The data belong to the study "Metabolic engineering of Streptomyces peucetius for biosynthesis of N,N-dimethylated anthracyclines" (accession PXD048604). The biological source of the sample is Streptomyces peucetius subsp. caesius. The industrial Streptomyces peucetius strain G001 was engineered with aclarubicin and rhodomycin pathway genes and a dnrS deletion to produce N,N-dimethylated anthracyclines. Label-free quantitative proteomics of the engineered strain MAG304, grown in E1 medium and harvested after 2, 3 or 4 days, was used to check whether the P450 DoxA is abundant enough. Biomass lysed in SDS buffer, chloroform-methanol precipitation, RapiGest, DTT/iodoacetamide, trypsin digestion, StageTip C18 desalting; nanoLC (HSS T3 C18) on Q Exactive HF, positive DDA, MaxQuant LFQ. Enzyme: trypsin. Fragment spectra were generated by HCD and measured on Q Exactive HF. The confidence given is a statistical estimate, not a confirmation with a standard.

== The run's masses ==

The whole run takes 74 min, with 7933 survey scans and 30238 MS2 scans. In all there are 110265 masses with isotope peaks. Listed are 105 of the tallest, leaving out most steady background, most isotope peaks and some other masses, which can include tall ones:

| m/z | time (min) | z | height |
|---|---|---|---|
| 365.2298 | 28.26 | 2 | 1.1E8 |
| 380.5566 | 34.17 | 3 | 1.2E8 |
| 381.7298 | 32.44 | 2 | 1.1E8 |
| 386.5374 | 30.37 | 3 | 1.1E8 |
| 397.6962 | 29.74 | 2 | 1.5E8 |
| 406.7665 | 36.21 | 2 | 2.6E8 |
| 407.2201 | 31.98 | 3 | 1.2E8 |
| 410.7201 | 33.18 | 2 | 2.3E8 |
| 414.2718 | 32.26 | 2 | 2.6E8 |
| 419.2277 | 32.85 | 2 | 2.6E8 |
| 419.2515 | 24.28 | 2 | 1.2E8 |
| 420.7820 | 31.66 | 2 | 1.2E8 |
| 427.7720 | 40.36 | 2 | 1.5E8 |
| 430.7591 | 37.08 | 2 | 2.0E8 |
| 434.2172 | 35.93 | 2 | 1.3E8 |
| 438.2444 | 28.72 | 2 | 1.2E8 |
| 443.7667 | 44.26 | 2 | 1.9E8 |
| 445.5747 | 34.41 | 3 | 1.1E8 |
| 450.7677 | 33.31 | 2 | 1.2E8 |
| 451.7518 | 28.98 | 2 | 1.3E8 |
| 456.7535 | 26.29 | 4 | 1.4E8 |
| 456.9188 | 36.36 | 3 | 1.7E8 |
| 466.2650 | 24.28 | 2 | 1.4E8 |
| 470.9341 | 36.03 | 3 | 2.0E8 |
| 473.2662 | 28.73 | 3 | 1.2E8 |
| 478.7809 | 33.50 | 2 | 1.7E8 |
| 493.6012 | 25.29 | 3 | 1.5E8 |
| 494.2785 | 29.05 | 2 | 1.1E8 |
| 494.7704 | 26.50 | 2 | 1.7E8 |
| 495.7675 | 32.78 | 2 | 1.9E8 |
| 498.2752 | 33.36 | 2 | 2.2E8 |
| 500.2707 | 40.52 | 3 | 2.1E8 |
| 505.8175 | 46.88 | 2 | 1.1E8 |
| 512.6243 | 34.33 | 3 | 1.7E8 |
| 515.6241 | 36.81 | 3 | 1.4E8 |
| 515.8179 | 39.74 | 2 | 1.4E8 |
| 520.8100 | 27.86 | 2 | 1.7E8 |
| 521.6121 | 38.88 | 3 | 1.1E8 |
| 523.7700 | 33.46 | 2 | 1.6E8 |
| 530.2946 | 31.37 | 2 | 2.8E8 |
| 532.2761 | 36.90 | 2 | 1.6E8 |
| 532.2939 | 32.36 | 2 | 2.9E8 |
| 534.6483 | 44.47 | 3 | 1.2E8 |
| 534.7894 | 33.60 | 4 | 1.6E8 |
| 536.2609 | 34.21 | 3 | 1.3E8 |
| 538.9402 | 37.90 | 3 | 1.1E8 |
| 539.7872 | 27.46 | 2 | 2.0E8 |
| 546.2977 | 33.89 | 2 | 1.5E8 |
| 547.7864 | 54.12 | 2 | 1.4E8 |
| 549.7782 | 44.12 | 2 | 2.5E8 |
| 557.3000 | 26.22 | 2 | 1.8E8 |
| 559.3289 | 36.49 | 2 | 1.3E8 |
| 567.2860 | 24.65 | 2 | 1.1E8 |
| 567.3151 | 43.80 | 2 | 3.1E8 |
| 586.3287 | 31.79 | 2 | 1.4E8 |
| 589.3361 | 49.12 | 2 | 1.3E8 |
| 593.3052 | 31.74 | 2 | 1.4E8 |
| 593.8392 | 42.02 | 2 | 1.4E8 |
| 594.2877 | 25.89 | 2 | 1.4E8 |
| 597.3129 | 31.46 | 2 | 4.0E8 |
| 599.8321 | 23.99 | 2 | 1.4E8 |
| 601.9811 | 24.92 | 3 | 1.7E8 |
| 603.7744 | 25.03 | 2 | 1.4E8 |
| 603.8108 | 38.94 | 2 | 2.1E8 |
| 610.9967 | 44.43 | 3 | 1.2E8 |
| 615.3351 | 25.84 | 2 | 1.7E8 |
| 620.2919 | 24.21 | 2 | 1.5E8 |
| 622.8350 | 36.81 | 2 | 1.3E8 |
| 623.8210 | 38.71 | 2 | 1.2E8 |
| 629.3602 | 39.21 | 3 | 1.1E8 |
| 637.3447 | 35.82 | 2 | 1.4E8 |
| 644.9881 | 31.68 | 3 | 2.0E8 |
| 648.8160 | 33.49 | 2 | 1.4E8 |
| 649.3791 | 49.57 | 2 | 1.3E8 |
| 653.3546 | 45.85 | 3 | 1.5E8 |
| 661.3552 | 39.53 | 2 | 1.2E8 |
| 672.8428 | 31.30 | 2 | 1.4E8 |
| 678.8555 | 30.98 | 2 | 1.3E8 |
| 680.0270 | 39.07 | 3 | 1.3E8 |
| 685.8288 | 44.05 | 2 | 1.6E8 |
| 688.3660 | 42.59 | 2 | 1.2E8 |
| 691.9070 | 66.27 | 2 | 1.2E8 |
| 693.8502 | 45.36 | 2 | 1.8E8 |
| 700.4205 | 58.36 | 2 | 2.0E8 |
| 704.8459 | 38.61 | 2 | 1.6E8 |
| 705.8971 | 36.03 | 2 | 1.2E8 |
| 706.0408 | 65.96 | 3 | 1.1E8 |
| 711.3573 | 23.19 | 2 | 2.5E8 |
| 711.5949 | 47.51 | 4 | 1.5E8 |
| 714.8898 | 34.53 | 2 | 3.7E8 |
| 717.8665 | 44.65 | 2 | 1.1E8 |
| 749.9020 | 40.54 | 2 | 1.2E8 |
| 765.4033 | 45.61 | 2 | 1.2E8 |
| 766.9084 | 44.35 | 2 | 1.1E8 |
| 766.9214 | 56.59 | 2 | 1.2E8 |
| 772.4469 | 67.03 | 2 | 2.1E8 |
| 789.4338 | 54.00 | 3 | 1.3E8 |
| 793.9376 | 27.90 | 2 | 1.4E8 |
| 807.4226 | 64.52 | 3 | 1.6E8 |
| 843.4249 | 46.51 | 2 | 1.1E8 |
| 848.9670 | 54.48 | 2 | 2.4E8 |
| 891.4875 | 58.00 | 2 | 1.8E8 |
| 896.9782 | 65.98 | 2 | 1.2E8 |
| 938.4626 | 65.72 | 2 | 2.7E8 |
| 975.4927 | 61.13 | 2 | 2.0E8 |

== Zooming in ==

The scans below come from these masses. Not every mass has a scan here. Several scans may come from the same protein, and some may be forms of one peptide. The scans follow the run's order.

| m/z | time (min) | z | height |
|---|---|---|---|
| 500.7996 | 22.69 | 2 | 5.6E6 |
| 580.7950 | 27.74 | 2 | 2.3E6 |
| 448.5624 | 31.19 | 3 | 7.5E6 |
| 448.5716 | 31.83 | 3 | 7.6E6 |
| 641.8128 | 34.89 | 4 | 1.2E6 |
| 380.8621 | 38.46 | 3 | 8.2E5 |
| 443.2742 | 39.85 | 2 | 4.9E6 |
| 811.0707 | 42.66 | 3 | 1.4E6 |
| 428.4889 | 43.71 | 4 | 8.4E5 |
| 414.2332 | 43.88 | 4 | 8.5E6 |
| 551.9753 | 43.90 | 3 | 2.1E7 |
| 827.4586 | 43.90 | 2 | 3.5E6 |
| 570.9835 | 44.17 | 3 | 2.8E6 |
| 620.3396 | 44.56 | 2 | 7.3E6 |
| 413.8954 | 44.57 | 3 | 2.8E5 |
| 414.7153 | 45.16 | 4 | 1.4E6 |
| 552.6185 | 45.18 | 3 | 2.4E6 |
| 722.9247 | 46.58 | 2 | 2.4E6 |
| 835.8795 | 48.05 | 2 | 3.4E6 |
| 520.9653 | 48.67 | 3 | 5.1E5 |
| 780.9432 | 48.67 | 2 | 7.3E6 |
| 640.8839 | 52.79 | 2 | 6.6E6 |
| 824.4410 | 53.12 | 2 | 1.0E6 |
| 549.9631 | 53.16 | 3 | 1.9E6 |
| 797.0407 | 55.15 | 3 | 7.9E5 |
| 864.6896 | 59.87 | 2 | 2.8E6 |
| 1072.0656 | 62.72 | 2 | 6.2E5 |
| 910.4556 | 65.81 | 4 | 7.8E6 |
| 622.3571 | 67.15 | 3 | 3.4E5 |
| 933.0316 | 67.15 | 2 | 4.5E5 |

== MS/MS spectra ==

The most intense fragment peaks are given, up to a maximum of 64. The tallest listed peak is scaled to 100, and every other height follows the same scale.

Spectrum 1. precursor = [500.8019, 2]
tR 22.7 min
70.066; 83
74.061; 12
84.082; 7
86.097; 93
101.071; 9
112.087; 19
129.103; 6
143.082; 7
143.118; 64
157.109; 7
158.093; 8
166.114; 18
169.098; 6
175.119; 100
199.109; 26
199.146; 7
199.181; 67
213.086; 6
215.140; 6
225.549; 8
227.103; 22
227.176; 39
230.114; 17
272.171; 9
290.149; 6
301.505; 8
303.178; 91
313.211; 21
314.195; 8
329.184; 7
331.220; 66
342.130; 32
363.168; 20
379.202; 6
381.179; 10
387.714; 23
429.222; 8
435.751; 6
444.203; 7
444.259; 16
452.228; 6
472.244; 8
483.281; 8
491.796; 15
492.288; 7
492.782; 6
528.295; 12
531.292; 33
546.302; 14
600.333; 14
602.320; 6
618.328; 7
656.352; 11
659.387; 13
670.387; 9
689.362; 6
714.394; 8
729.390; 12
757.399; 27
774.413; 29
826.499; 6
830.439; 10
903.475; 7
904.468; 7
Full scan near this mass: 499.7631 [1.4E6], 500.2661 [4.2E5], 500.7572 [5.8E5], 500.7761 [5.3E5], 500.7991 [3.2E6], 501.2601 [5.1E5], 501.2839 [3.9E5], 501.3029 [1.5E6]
Putative peptide: LLTQVDRR
ID confidence: 0.75
Alternatives: another sequence or form (0.25)
What each peak is: 74.06 immonium T, 86.10 immonium L/I, 101.07 immonium Q, 112.09 immonium R-NH3, 157.11 y1-H2O, 158.09 y1-NH3, 175.12 y1, 199.18 a2, 215.14 int(LT), 227.18 b2, 230.11 int(TQ), 313.21 y2-H2O, 314.20 y2-NH3, 329.18 int(TQV), 331.22 y2, 379.20 y6-NH3++, 387.71 y6++, 429.22 y3-NH3, 444.26 y7++, 491.80 precursor-H2O++, 492.29 precursor-NH3++, 656.35 y5-NH3, 757.40 y6-NH3

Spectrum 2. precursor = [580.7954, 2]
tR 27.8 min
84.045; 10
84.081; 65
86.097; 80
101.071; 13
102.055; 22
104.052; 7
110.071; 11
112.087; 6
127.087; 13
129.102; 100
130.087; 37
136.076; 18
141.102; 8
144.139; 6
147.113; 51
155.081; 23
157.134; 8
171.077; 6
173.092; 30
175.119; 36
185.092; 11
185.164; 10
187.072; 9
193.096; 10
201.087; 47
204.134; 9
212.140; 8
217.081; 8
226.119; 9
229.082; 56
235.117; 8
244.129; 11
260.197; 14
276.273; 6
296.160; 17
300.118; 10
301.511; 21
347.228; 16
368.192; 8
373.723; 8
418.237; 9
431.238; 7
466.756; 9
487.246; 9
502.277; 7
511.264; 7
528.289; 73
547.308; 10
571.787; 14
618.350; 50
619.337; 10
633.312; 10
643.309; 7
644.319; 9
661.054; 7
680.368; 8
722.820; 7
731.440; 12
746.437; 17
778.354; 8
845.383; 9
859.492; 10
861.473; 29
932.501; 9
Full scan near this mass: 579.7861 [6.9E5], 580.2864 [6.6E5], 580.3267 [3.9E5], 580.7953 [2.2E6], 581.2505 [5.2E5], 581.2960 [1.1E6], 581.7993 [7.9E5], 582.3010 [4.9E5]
Putative peptide: no peptide assigned

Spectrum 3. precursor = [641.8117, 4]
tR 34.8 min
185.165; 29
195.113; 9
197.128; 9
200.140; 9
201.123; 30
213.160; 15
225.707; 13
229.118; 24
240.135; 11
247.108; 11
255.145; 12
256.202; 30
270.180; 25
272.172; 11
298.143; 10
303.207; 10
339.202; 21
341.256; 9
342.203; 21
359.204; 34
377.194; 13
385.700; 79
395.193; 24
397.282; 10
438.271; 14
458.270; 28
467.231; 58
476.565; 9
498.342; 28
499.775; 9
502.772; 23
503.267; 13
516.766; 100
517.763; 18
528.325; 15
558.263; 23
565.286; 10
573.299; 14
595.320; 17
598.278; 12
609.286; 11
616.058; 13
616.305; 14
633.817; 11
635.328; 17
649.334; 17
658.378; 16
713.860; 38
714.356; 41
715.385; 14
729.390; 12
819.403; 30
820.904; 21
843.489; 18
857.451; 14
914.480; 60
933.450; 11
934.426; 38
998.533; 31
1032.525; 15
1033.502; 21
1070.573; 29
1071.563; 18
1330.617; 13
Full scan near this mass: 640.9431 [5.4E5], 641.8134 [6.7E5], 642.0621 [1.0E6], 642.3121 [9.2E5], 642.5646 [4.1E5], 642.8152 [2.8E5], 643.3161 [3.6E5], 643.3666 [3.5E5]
Putative peptide: unknown

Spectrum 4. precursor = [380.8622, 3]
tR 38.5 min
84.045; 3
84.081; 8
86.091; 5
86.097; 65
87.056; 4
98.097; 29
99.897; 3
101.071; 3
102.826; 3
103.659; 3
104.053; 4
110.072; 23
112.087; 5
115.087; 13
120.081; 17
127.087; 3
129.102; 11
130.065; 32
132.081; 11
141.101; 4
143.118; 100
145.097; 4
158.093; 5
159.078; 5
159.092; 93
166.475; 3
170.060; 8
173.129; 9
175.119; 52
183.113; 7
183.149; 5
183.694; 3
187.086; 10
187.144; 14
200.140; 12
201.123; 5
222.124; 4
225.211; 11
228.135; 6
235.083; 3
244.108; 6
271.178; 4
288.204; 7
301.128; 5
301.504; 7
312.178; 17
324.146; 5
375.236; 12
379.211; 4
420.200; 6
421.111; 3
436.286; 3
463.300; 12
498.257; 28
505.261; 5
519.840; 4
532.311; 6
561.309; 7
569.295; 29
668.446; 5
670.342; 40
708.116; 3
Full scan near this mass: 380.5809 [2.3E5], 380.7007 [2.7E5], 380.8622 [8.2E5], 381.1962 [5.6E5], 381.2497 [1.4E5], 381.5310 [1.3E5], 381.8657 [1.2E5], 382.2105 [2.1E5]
Putative peptide: unknown

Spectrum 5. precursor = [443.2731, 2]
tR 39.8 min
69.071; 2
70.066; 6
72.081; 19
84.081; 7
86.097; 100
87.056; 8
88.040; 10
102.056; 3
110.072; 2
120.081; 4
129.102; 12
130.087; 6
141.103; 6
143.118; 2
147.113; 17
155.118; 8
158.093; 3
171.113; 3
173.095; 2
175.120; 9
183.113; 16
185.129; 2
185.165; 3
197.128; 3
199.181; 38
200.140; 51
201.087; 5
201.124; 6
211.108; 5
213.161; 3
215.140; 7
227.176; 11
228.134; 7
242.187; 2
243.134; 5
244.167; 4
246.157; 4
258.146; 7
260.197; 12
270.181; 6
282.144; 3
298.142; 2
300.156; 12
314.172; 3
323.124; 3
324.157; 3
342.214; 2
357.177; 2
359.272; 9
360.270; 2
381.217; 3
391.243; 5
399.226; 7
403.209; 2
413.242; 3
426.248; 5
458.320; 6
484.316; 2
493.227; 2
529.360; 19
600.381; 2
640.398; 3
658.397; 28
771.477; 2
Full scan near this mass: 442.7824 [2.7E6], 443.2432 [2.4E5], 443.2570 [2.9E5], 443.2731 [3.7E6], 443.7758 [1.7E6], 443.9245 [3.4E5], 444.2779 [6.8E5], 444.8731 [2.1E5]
Putative peptide: unknown

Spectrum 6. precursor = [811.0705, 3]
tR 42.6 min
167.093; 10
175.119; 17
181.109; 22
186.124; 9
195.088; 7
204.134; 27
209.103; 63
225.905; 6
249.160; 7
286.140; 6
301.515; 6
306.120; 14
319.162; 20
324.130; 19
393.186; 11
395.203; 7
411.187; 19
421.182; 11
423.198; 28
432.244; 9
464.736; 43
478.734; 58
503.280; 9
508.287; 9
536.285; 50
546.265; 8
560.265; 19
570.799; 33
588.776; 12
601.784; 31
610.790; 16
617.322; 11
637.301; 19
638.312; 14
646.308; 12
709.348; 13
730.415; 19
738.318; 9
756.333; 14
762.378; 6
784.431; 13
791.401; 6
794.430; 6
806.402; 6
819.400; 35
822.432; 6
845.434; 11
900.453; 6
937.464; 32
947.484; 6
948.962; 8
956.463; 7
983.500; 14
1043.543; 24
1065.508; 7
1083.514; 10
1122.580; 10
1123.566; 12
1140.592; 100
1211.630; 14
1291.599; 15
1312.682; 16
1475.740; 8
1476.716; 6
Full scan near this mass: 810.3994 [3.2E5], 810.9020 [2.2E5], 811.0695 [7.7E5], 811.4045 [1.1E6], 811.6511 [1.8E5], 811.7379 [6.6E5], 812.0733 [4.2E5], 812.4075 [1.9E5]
Putative peptide: HADVLPEGHYTAPPTDLNALDGK
ID confidence: 0.99
What each peak is: 167.09 int(GH-CO), 181.11 a2, 186.12 y2-H2O, 195.09 int(GH), 204.13 y2, 209.10 b2, 286.14 int(ADV), 306.12 b3-H2O, 319.16 y3, 324.13 b3, 395.20 a4, 411.19 int(PPTD), 421.18 int(PEGH), 423.20 b4, 432.24 y4, 464.74 y9-H2O++, 478.73 b9++, 503.28 y5, 508.29 a5, 536.29 b5, 560.27 b10++, 570.80 y11++, 601.78 b11-H2O++, 610.79 b11++, 617.32 y6, 637.30 b12-H2O++, 638.31 int(PPTDLN), 646.31 b12++, 730.42 y7, 762.38 b7, 791.40 a8, 819.40 b8, 845.43 y8, 956.46 b9, 1043.54 y10, 1122.58 y11-H2O, 1123.57 y11-NH3, 1140.59 y11, 1211.63 y12, 1291.60 b12, 1312.68 y13, 1475.74 y14

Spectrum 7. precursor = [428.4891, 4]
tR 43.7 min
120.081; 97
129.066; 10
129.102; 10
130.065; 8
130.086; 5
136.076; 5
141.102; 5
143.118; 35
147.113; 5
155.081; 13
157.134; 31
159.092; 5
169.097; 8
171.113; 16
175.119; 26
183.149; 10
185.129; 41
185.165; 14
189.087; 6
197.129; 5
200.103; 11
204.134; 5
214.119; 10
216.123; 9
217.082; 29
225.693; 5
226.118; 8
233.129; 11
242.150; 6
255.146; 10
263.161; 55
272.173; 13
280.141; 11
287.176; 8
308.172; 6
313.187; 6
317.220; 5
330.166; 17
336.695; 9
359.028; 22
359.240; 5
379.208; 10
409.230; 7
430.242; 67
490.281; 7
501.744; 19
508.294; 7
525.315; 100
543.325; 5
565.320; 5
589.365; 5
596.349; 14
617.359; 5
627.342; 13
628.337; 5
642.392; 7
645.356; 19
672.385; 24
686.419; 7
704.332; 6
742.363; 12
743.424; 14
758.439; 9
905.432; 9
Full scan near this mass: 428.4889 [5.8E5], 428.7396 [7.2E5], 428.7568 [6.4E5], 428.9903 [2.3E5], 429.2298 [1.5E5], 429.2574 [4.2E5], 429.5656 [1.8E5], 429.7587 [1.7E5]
Putative peptide: [Carbamidomethyl]-GDKFQAVAGALAAHVAK
ID confidence: 0.30
Alternatives: GDK[Carbamidomethyl]FQAVAGALAAHVAK (0.05); another sequence or form (0.65)
Positional isomers that this scan does not fully resolve.
What each peak is (top candidate): 120.08 immonium F, 129.10 y1-H2O, 130.09 y1-NH3, 147.11 y1, 200.10 int(AGA), 242.15 int(AVA), 263.16 y5++, 280.14 int(AAH), 308.17 int(AHV), 313.19 int(AGAL), 317.22 y3, 379.21 int(AAHV), 501.74 b10++, 508.29 y5-NH3, 525.32 y5, 596.35 y6, 704.33 b6

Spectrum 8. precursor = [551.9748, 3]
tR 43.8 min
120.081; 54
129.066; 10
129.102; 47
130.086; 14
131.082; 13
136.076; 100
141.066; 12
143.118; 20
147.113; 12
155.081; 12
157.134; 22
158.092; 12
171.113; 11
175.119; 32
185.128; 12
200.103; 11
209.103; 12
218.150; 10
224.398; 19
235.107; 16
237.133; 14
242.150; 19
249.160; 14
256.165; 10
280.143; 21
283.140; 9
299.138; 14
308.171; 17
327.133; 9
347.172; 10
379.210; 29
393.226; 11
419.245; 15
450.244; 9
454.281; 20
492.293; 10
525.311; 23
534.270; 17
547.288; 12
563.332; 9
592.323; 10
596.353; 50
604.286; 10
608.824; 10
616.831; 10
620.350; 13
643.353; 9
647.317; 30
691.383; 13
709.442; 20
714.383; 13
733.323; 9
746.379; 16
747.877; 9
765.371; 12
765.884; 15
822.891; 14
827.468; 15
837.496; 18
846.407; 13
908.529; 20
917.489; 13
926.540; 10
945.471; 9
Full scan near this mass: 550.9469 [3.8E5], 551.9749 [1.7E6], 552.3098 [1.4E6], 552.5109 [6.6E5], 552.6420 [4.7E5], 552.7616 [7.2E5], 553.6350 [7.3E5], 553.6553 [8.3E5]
Putative peptide: GDKFQAVAGALAAHVAK
ID confidence: 0.99
What each peak is: 120.08 immonium F, 129.10 y1-H2O, 130.09 y1-NH3, 147.11 y1, 200.10 int(AGA), 218.15 y2, 242.15 int(AVA), 256.17 int(ALA), 280.14 int(AAH), 283.14 b3-H2O, 308.17 int(AHV), 347.17 int(FQA), 379.21 int(AAHV), 393.23 int(LAAH), 419.25 y9++, 454.28 y4, 525.31 y5, 596.35 y6, 647.32 b6, 709.44 y7, 746.38 b7, 837.50 y9, 908.53 y10, 917.49 a10, 945.47 b10

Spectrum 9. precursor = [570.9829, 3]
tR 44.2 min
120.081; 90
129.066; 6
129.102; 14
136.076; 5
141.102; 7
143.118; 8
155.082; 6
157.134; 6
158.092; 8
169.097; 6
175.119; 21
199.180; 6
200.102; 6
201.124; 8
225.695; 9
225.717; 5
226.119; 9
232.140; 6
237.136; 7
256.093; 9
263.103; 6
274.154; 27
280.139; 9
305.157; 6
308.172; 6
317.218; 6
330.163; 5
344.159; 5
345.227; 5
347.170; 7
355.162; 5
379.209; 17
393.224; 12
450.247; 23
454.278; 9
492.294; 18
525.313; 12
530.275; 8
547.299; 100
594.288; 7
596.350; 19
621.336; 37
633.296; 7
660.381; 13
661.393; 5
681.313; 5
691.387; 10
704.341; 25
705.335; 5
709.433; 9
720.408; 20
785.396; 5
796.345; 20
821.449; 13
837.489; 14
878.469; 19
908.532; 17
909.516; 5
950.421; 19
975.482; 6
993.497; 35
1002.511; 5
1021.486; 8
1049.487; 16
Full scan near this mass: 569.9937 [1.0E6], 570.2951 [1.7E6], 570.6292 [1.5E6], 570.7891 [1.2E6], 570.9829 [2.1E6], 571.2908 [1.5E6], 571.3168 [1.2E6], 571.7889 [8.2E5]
Putative peptide: [Carbamidomethyl]-GDKFQAVAGALAAHVAK
ID confidence: 0.30
Alternatives: GDK[Carbamidomethyl]FQAVAGALAAHVAK (0.30); GD[Carbamidomethyl]KFQAVAGALAAHVAK (0.05); another sequence or form (0.35)
Positional isomers that this scan does not fully resolve.
What each peak is (top candidate): 120.08 immonium F, 129.10 y1-H2O, 200.10 int(AGA), 201.12 y2-NH3, 280.14 int(AAH), 308.17 int(AHV), 317.22 y3, 344.16 b6-NH3++, 347.17 int(FQA), 379.21 int(AAHV), 393.22 int(LAAH), 454.28 y4, 525.31 y5, 596.35 y6, 633.30 b5, 704.34 b6, 709.43 y7, 785.40 b7-H2O, 837.49 y9, 908.53 y10, 1002.51 b10

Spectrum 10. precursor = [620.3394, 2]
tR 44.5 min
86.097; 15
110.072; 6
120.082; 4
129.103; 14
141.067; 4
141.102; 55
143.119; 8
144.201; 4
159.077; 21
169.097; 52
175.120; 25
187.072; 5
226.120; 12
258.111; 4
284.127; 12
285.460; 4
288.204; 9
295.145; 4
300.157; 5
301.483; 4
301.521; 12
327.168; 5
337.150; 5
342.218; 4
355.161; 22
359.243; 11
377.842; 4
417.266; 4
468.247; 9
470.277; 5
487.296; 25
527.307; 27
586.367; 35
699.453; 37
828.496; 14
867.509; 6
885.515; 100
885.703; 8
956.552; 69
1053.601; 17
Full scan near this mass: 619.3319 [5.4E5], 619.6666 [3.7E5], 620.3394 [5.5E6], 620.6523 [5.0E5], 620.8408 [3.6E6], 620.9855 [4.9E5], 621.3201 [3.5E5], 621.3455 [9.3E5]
Putative peptide: DAPAGELVQAIR
ID confidence: 0.99
Protein: Response regulator transcription factor (OGH68_06920, A0ABY6I2M4)
What each peak is: 86.10 immonium L/I, 141.10 int(AP-CO), 159.08 a2, 169.10 int(AP), 175.12 y1, 187.07 b2, 226.12 int(PAG), 258.11 int(AGE), 284.13 b3, 288.20 y2, 300.16 int(GEL), 327.17 a4, 337.15 b4-H2O, 342.22 y3-NH3, 355.16 b4, 359.24 y3, 468.25 int(PAGEL), 470.28 y4-NH3, 487.30 y4, 527.31 y10++, 586.37 y5, 699.45 y6, 828.50 y7, 867.51 y8-H2O, 885.52 y8, 956.55 y9, 1053.60 y10

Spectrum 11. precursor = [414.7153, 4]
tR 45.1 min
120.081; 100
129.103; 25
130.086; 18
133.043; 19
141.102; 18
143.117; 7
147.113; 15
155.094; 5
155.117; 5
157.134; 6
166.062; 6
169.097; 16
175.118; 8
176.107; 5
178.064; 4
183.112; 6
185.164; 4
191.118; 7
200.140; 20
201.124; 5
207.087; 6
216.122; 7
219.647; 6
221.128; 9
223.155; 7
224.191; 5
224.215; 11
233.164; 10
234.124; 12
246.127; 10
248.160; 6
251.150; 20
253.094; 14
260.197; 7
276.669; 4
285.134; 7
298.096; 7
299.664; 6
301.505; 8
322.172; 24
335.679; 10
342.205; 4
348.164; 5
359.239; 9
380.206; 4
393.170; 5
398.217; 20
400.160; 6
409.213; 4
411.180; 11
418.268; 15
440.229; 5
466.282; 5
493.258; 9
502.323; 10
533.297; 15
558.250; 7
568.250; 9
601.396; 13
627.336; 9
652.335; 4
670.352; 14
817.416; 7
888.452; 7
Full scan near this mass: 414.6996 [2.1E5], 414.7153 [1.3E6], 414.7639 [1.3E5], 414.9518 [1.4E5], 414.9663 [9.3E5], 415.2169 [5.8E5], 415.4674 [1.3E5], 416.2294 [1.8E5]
Putative peptide: FLHC[Carbamidomethyl]LPAFHDLGTK
ID confidence: 0.99
Protein: Ornithine carbamoyltransferase (argF, A0ABY6IEE1)
What each peak is: 120.08 immonium F, 129.10 y1-H2O, 130.09 y1-NH3, 133.04 immonium C(cam), 147.11 y1, 201.12 y4-NH3++, 233.16 a2, 248.16 y2, 335.68 y6++, 380.21 b3-H2O, 398.22 b3, 400.16 int(FHD), 409.21 y7++, 411.18 int(LHC[Carbamidomethyl]), 418.27 y4, 493.26 y9++, 533.30 y5, 558.25 b4, 568.25 int(PAFHD), 652.34 y6-H2O, 670.35 y6, 817.42 y7, 888.45 y8

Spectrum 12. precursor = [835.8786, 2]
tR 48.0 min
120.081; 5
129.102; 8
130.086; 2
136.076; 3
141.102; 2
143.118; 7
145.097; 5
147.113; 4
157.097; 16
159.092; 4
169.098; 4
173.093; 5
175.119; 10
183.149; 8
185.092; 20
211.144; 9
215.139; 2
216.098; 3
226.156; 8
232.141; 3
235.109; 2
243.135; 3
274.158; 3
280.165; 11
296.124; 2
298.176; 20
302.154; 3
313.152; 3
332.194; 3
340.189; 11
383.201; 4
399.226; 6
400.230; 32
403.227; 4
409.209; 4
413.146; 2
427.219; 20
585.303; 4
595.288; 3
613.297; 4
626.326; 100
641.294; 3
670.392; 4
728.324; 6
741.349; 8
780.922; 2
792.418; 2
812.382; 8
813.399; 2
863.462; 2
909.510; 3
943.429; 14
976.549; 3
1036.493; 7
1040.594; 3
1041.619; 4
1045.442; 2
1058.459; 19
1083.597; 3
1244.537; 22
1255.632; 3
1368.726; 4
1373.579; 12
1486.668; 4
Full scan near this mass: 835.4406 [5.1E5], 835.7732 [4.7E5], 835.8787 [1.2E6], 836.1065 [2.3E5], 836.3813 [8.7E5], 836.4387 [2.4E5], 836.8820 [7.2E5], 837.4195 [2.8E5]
Putative peptide: SPLEWDMADPEPAGR
ID confidence: 0.99
What each peak is: 141.10 int(PA-CO), 157.10 a2, 159.09 immonium W, 169.10 int(PA), 175.12 y1, 183.15 int(PL-CO), 185.09 b2, 211.14 int(PL), 215.14 int(LE-CO), 232.14 y2, 243.14 int(LE), 280.17 b3-H2O, 298.18 b3, 340.19 int(PLE), 383.20 y4-NH3, 399.23 a4, 400.23 y4, 409.21 b4-H2O, 427.22 b4, 585.30 a5, 595.29 b5-H2O, 613.30 b5, 626.33 y6, 641.29 int(PLEWD), 728.32 b6, 741.35 y7, 812.38 y8, 943.43 y9, 1058.46 y10, 1244.54 y11, 1373.58 y12, 1486.67 y13

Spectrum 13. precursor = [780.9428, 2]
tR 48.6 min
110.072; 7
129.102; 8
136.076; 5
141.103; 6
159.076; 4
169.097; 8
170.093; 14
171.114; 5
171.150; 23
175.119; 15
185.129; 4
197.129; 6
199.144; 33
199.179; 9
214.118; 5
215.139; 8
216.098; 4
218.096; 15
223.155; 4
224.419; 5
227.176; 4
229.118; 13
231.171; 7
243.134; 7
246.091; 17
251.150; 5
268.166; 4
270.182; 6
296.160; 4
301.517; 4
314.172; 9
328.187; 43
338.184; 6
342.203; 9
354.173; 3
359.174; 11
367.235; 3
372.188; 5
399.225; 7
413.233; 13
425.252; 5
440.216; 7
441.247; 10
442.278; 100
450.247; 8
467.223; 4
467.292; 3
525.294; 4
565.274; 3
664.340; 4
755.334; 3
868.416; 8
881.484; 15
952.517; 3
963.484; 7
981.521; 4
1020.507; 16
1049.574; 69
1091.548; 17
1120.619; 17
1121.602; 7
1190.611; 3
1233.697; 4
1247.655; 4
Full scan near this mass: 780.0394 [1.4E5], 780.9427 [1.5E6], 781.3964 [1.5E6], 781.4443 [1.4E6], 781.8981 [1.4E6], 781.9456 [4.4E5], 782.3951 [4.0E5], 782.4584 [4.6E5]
Putative peptide: VVEIAPAPNLDPGLR
ID confidence: 0.99
What each peak is: 141.10 int(AP-CO), 169.10 int(AP), 171.11 int(GL), 171.15 a2, 175.12 y1, 185.13 int(IA), 199.14 b2, 215.14 int(EI-CO), 229.12 int(VE), 243.13 int(EI), 268.17 int(PGL), 296.16 int(EIA-H2O), 314.17 int(EIA), 328.19 b3, 342.20 int(VEI), 425.25 y4-NH3, 440.22 int(PNLD), 441.25 y8++, 442.28 y4, 525.29 y10++, 881.48 y8, 952.52 y9, 1049.57 y10, 1120.62 y11, 1233.70 y12
Probable second peptide in the scan: VNTGVAGGEIVDAFGR (2+), giving 214.12 b2, 372.19 b4, 450.25 y4, 565.27 y5, 664.34 y6, 1020.51 y10, 1091.55 y11, 1190.61 y12

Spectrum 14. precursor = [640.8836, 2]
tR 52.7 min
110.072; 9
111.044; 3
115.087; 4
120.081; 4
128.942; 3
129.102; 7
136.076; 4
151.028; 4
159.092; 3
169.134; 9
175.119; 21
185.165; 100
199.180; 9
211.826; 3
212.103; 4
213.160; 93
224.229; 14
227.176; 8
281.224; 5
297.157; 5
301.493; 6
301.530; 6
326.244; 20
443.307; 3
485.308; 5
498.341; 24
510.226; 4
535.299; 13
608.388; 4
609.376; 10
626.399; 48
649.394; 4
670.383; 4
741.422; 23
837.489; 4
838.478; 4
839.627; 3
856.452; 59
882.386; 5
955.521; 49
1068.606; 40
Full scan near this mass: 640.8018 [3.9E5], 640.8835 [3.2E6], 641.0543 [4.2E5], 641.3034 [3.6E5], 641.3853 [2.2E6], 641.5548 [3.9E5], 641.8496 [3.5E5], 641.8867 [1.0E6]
Putative peptide: VLLVDDQPLLR
ID confidence: 0.99
Protein: Response regulator transcription factor (OGH68_06920, A0ABY6I2M4)
What each peak is: 175.12 y1, 185.17 a2, 199.18 int(LL-CO), 213.16 b2, 227.18 int(LL), 326.24 b3, 498.34 y4, 609.38 y5-NH3, 626.40 y5, 741.42 y6, 856.45 y7, 955.52 y8, 1068.61 y9

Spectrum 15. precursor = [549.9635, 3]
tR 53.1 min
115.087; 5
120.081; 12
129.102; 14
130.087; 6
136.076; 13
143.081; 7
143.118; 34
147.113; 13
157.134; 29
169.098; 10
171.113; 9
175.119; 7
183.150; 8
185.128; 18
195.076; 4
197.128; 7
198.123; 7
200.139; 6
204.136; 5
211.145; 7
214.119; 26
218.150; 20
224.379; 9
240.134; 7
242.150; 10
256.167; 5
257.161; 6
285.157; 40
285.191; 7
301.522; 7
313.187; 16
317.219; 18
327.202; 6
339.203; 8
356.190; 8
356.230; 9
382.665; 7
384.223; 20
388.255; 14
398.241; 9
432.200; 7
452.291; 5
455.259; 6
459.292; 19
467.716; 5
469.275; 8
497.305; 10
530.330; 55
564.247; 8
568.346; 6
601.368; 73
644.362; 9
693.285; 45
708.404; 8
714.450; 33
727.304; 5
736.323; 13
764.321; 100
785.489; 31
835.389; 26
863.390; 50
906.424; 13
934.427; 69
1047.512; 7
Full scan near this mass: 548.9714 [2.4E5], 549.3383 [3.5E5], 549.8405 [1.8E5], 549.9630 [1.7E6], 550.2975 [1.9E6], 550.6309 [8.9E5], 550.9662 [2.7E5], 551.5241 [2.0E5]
Putative peptide: DRYEEAVALAAAAVAK
ID confidence: 0.99
What each peak is: 115.09 int(AA-CO), 129.10 y1-H2O, 130.09 y1-NH3, 136.08 immonium Y, 143.08 int(AA), 143.12 int(AV-CO), 147.11 y1, 157.13 int(AL-CO), 171.11 int(AV), 185.13 int(AL), 200.14 y2-H2O, 214.12 int(AAA), 218.15 y2, 242.15 int(AVA), 256.17 int(ALA), 285.16 int(AAAA), 313.19 int(AAAV), 317.22 y3, 327.20 int(ALAA), 382.67 b6++, 388.26 y4, 432.20 b7++, 459.29 y5, 467.72 b8++, 530.33 y6, 564.25 b4, 601.37 y7, 693.29 b5, 714.45 y8, 736.32 a6, 764.32 b6, 785.49 y9, 835.39 a7, 863.39 b7, 934.43 b8, 1047.51 b9

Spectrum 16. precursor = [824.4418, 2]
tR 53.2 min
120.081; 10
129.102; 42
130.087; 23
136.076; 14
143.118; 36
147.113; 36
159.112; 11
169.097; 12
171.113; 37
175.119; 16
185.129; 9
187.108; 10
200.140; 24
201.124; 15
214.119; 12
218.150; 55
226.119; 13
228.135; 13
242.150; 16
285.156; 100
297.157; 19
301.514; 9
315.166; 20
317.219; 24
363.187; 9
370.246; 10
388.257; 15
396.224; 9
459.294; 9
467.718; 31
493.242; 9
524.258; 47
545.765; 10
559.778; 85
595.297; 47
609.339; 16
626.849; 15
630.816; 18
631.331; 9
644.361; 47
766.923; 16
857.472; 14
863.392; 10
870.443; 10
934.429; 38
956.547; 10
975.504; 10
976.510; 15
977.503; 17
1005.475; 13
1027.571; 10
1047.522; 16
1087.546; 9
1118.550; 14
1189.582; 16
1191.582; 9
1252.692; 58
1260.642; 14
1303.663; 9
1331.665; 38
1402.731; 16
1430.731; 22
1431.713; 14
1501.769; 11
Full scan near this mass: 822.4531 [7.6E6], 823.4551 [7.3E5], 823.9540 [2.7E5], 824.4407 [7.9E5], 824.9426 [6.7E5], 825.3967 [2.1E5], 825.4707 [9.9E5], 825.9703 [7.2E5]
The same neutral mass as scan 15, at another charge and at about the same time. Recurring here: scan 15's b8, b8++, b9, y1, y2, y3, y4 and y5.
Putative peptide: DRYEEAVALAAAAVAK
ID confidence: 0.99
What each peak is: 129.10 y1-H2O, 130.09 y1-NH3, 136.08 immonium Y, 143.12 int(AV-CO), 147.11 y1, 171.11 int(AV), 185.13 int(AL), 200.14 y2-H2O, 201.12 y2-NH3, 214.12 int(AAA), 218.15 y2, 242.15 int(AVA), 285.16 int(AAAA), 317.22 y3, 370.25 y4-H2O, 388.26 y4, 459.29 y5, 467.72 b8++, 524.26 b9++, 559.78 b10++, 595.30 b11++, 630.82 b12++, 766.92 y15++, 863.39 b7, 934.43 b8, 1047.52 b9, 1118.55 b10, 1189.58 b11, 1303.66 a13, 1331.67 b13, 1402.73 a14, 1430.73 b14, 1501.77 b15

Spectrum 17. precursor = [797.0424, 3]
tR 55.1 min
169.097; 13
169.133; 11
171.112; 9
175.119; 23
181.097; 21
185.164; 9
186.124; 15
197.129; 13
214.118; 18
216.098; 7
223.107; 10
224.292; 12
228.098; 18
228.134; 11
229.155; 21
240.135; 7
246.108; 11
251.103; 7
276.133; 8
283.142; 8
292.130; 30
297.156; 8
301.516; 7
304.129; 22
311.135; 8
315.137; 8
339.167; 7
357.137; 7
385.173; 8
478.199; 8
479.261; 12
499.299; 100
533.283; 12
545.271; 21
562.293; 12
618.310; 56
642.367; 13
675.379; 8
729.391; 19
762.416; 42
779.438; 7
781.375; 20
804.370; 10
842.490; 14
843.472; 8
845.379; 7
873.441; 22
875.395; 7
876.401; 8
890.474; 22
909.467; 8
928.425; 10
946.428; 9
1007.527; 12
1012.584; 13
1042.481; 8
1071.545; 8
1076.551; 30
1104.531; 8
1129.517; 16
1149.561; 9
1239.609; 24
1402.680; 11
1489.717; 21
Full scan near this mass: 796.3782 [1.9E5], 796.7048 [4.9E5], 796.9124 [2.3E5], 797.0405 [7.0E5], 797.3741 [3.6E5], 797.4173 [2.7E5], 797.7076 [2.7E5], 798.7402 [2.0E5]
Putative peptide: AGVEQADGFAVN[Deamidated]VSNFYPTDASK as its M+1 isotope
ID confidence: 0.85
Alternatives: another sequence or form (0.15)
What each peak is: 228.13 b3, 339.17 b4-H2O, 618.31 y6, 781.38 y7, 875.40 b9, 876.40 b9 M+1, 946.43 b10, 1042.48 y9, 1129.52 y10

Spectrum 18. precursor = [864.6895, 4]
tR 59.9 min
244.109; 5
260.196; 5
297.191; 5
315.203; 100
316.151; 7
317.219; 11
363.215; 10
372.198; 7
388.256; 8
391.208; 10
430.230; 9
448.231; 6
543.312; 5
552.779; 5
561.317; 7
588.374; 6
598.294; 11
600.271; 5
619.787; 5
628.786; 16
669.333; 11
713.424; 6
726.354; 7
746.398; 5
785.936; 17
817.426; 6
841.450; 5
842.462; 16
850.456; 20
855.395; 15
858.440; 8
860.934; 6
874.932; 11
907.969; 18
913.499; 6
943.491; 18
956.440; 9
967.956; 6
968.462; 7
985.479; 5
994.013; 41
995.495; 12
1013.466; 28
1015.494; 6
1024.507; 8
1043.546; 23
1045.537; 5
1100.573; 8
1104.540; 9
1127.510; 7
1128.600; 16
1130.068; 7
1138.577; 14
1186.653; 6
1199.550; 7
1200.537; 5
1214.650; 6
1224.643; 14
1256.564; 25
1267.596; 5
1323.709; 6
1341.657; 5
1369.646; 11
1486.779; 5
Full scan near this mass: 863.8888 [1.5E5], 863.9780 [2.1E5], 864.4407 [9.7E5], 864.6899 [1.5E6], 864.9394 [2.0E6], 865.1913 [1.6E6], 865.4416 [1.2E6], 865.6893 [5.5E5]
Putative peptide: no peptide assigned

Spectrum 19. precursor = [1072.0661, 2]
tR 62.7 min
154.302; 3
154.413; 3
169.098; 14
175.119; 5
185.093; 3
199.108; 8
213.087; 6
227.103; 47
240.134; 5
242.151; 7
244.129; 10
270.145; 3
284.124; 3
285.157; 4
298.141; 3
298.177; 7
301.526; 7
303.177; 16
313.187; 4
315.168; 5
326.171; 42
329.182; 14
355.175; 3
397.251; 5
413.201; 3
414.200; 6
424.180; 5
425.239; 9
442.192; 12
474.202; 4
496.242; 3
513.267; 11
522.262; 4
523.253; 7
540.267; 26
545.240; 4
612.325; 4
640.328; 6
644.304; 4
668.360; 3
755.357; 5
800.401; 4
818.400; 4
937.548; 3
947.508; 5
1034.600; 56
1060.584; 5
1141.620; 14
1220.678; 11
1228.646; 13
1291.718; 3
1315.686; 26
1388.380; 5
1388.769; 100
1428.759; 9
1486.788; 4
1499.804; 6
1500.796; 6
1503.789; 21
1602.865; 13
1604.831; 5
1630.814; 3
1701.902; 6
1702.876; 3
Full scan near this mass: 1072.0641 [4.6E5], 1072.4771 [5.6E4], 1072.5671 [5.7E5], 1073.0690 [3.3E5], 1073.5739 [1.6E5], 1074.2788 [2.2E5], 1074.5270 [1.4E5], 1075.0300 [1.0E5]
Putative peptide: SGAPEVVDPAWPLRPELPAAA
ID confidence: 0.99
What each peak is: 169.10 int(AP), 185.09 int(DP-CO), 199.11 int(PE-CO), 213.09 int(DP), 227.10 int(PE), 240.13 int(PAA), 284.12 int(DPA), 298.14 int(APE), 326.17 int(PEV), 329.18 y4, 355.18 int(PAW), 414.20 a5, 424.18 b5-H2O, 425.24 int(PEVV), 442.19 b5, 523.25 b6-H2O, 540.27 int(PEVVD), 640.33 b7, 668.36 y7, 755.36 b8, 937.55 y9, 947.51 b18-H2O++, 1034.60 y10, 1220.68 y11, 1291.72 y12, 1388.77 y13, 1503.79 y14, 1602.87 y15

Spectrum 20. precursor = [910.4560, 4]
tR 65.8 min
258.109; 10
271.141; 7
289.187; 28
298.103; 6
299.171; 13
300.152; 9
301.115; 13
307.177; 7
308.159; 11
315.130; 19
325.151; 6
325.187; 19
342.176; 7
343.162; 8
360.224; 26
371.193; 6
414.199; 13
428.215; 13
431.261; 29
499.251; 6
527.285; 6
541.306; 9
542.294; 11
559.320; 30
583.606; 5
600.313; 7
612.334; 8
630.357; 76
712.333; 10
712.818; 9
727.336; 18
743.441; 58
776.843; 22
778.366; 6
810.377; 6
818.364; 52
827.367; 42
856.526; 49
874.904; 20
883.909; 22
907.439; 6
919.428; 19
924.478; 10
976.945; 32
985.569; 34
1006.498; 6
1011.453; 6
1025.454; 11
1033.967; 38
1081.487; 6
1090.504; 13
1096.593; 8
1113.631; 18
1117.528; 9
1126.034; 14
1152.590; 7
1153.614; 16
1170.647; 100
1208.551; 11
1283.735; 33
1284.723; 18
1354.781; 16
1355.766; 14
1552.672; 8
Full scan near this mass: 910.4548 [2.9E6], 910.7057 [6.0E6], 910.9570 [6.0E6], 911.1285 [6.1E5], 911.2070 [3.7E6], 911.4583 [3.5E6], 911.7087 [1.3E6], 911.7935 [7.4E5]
Putative peptide: no reliable match

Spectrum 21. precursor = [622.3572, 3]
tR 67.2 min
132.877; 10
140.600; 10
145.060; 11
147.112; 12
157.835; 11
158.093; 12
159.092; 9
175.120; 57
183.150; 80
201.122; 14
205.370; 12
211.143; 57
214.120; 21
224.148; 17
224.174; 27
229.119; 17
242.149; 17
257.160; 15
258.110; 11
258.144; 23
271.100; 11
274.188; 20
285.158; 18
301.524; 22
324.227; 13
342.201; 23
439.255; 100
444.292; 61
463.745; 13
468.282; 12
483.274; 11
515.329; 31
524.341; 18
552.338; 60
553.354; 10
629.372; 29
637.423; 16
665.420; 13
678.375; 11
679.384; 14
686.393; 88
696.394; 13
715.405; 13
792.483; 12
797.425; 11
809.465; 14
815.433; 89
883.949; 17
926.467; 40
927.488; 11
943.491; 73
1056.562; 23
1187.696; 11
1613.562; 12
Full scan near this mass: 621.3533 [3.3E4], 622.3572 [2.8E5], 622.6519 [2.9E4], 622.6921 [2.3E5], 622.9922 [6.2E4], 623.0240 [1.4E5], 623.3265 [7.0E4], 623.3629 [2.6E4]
Putative peptide: SGLPLLDLIQEGNAGLVR
ID confidence: 0.99
Protein: RNA polymerase sigma factor (OGH68_15070, A0ABY6I6P4)
What each peak is: 145.06 b2, 158.09 y1-NH3, 175.12 y1, 183.15 int(LP-CO), 201.12 int(LD-CO), 211.14 int(LP), 229.12 int(LD), 242.15 int(IQ), 257.16 y2-NH3, 258.11 int(QE), 258.14 b3, 274.19 y2, 324.23 int(LPL), 342.20 int(LLD), 439.26 int(PLLD), 444.29 y4, 463.75 y9-NH3++, 468.28 b5, 515.33 y5, 552.34 int(PLLDL), 629.37 y6, 665.42 int(PLLDLI), 678.38 b7-H2O, 686.39 y7, 696.39 b7, 797.43 y8-H2O, 809.47 b8, 815.43 y8, 926.47 y9-NH3, 943.49 y9, 1056.56 y10

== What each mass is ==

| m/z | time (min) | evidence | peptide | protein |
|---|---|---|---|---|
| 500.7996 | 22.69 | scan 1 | LLTQVDRR (uncertain) | - |
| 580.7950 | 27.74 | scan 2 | unassigned | - |
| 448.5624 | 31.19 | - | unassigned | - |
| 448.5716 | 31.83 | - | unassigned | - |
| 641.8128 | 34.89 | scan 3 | unassigned | - |
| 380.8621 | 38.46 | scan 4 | unassigned | - |
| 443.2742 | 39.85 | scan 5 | unassigned | - |
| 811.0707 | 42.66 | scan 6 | HADVLPEGHYTAPPTDLNALDGK | - |
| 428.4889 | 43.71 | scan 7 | [Carbamidomethyl]-GDKFQAVAGALAAHVAK (only a guess) | - |
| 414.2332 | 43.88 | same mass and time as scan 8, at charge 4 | GDKFQAVAGALAAHVAK | - |
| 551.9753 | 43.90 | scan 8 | GDKFQAVAGALAAHVAK | - |
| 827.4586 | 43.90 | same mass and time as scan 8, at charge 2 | GDKFQAVAGALAAHVAK | - |
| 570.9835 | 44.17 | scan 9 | [Carbamidomethyl]-GDKFQAVAGALAAHVAK (only a guess) | - |
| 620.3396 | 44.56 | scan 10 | DAPAGELVQAIR | Response regulator transcription factor (A0ABY6I2M4) |
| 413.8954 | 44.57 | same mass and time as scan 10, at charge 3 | DAPAGELVQAIR | Response regulator transcription factor (A0ABY6I2M4) |
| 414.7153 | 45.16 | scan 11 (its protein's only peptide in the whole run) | FLHC[Carbamidomethyl]LPAFHDLGTK | argF (rests on one peptide) |
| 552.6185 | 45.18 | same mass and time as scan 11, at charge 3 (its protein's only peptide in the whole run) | FLHC[Carbamidomethyl]LPAFHDLGTK | argF (rests on one peptide) |
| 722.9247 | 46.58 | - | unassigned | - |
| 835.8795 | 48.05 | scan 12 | SPLEWDMADPEPAGR | - |
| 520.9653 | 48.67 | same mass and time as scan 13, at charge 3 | VVEIAPAPNLDPGLR | - |
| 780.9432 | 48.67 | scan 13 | VVEIAPAPNLDPGLR | - |
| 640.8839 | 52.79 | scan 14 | VLLVDDQPLLR | Response regulator transcription factor (A0ABY6I2M4) |
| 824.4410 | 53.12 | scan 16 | DRYEEAVALAAAAVAK | - |
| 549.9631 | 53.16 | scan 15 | DRYEEAVALAAAAVAK | - |
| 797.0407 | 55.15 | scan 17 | AGVEQADGFAVN[Deamidated]VSNFYPTDASK as its M+1 isotope | - |
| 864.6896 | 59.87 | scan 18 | unassigned | - |
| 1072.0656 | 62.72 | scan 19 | SGAPEVVDPAWPLRPELPAAA | - |
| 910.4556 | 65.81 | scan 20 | unassigned | - |
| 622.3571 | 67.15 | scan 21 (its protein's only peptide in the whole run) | SGLPLLDLIQEGNAGLVR | RNA polymerase sigma factor (A0ABY6I6P4) (rests on one peptide) |
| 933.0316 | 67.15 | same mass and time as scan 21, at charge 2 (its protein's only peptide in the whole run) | SGLPLLDLIQEGNAGLVR | RNA polymerase sigma factor (A0ABY6I6P4) (rests on one peptide) |

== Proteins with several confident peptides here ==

- Scans 10 and 14: 2 peptides of Response regulator transcription factor (OGH68_06920, A0ABY6I2M4). These scans cover residues 5-15 and 108-119 of its 223 residues.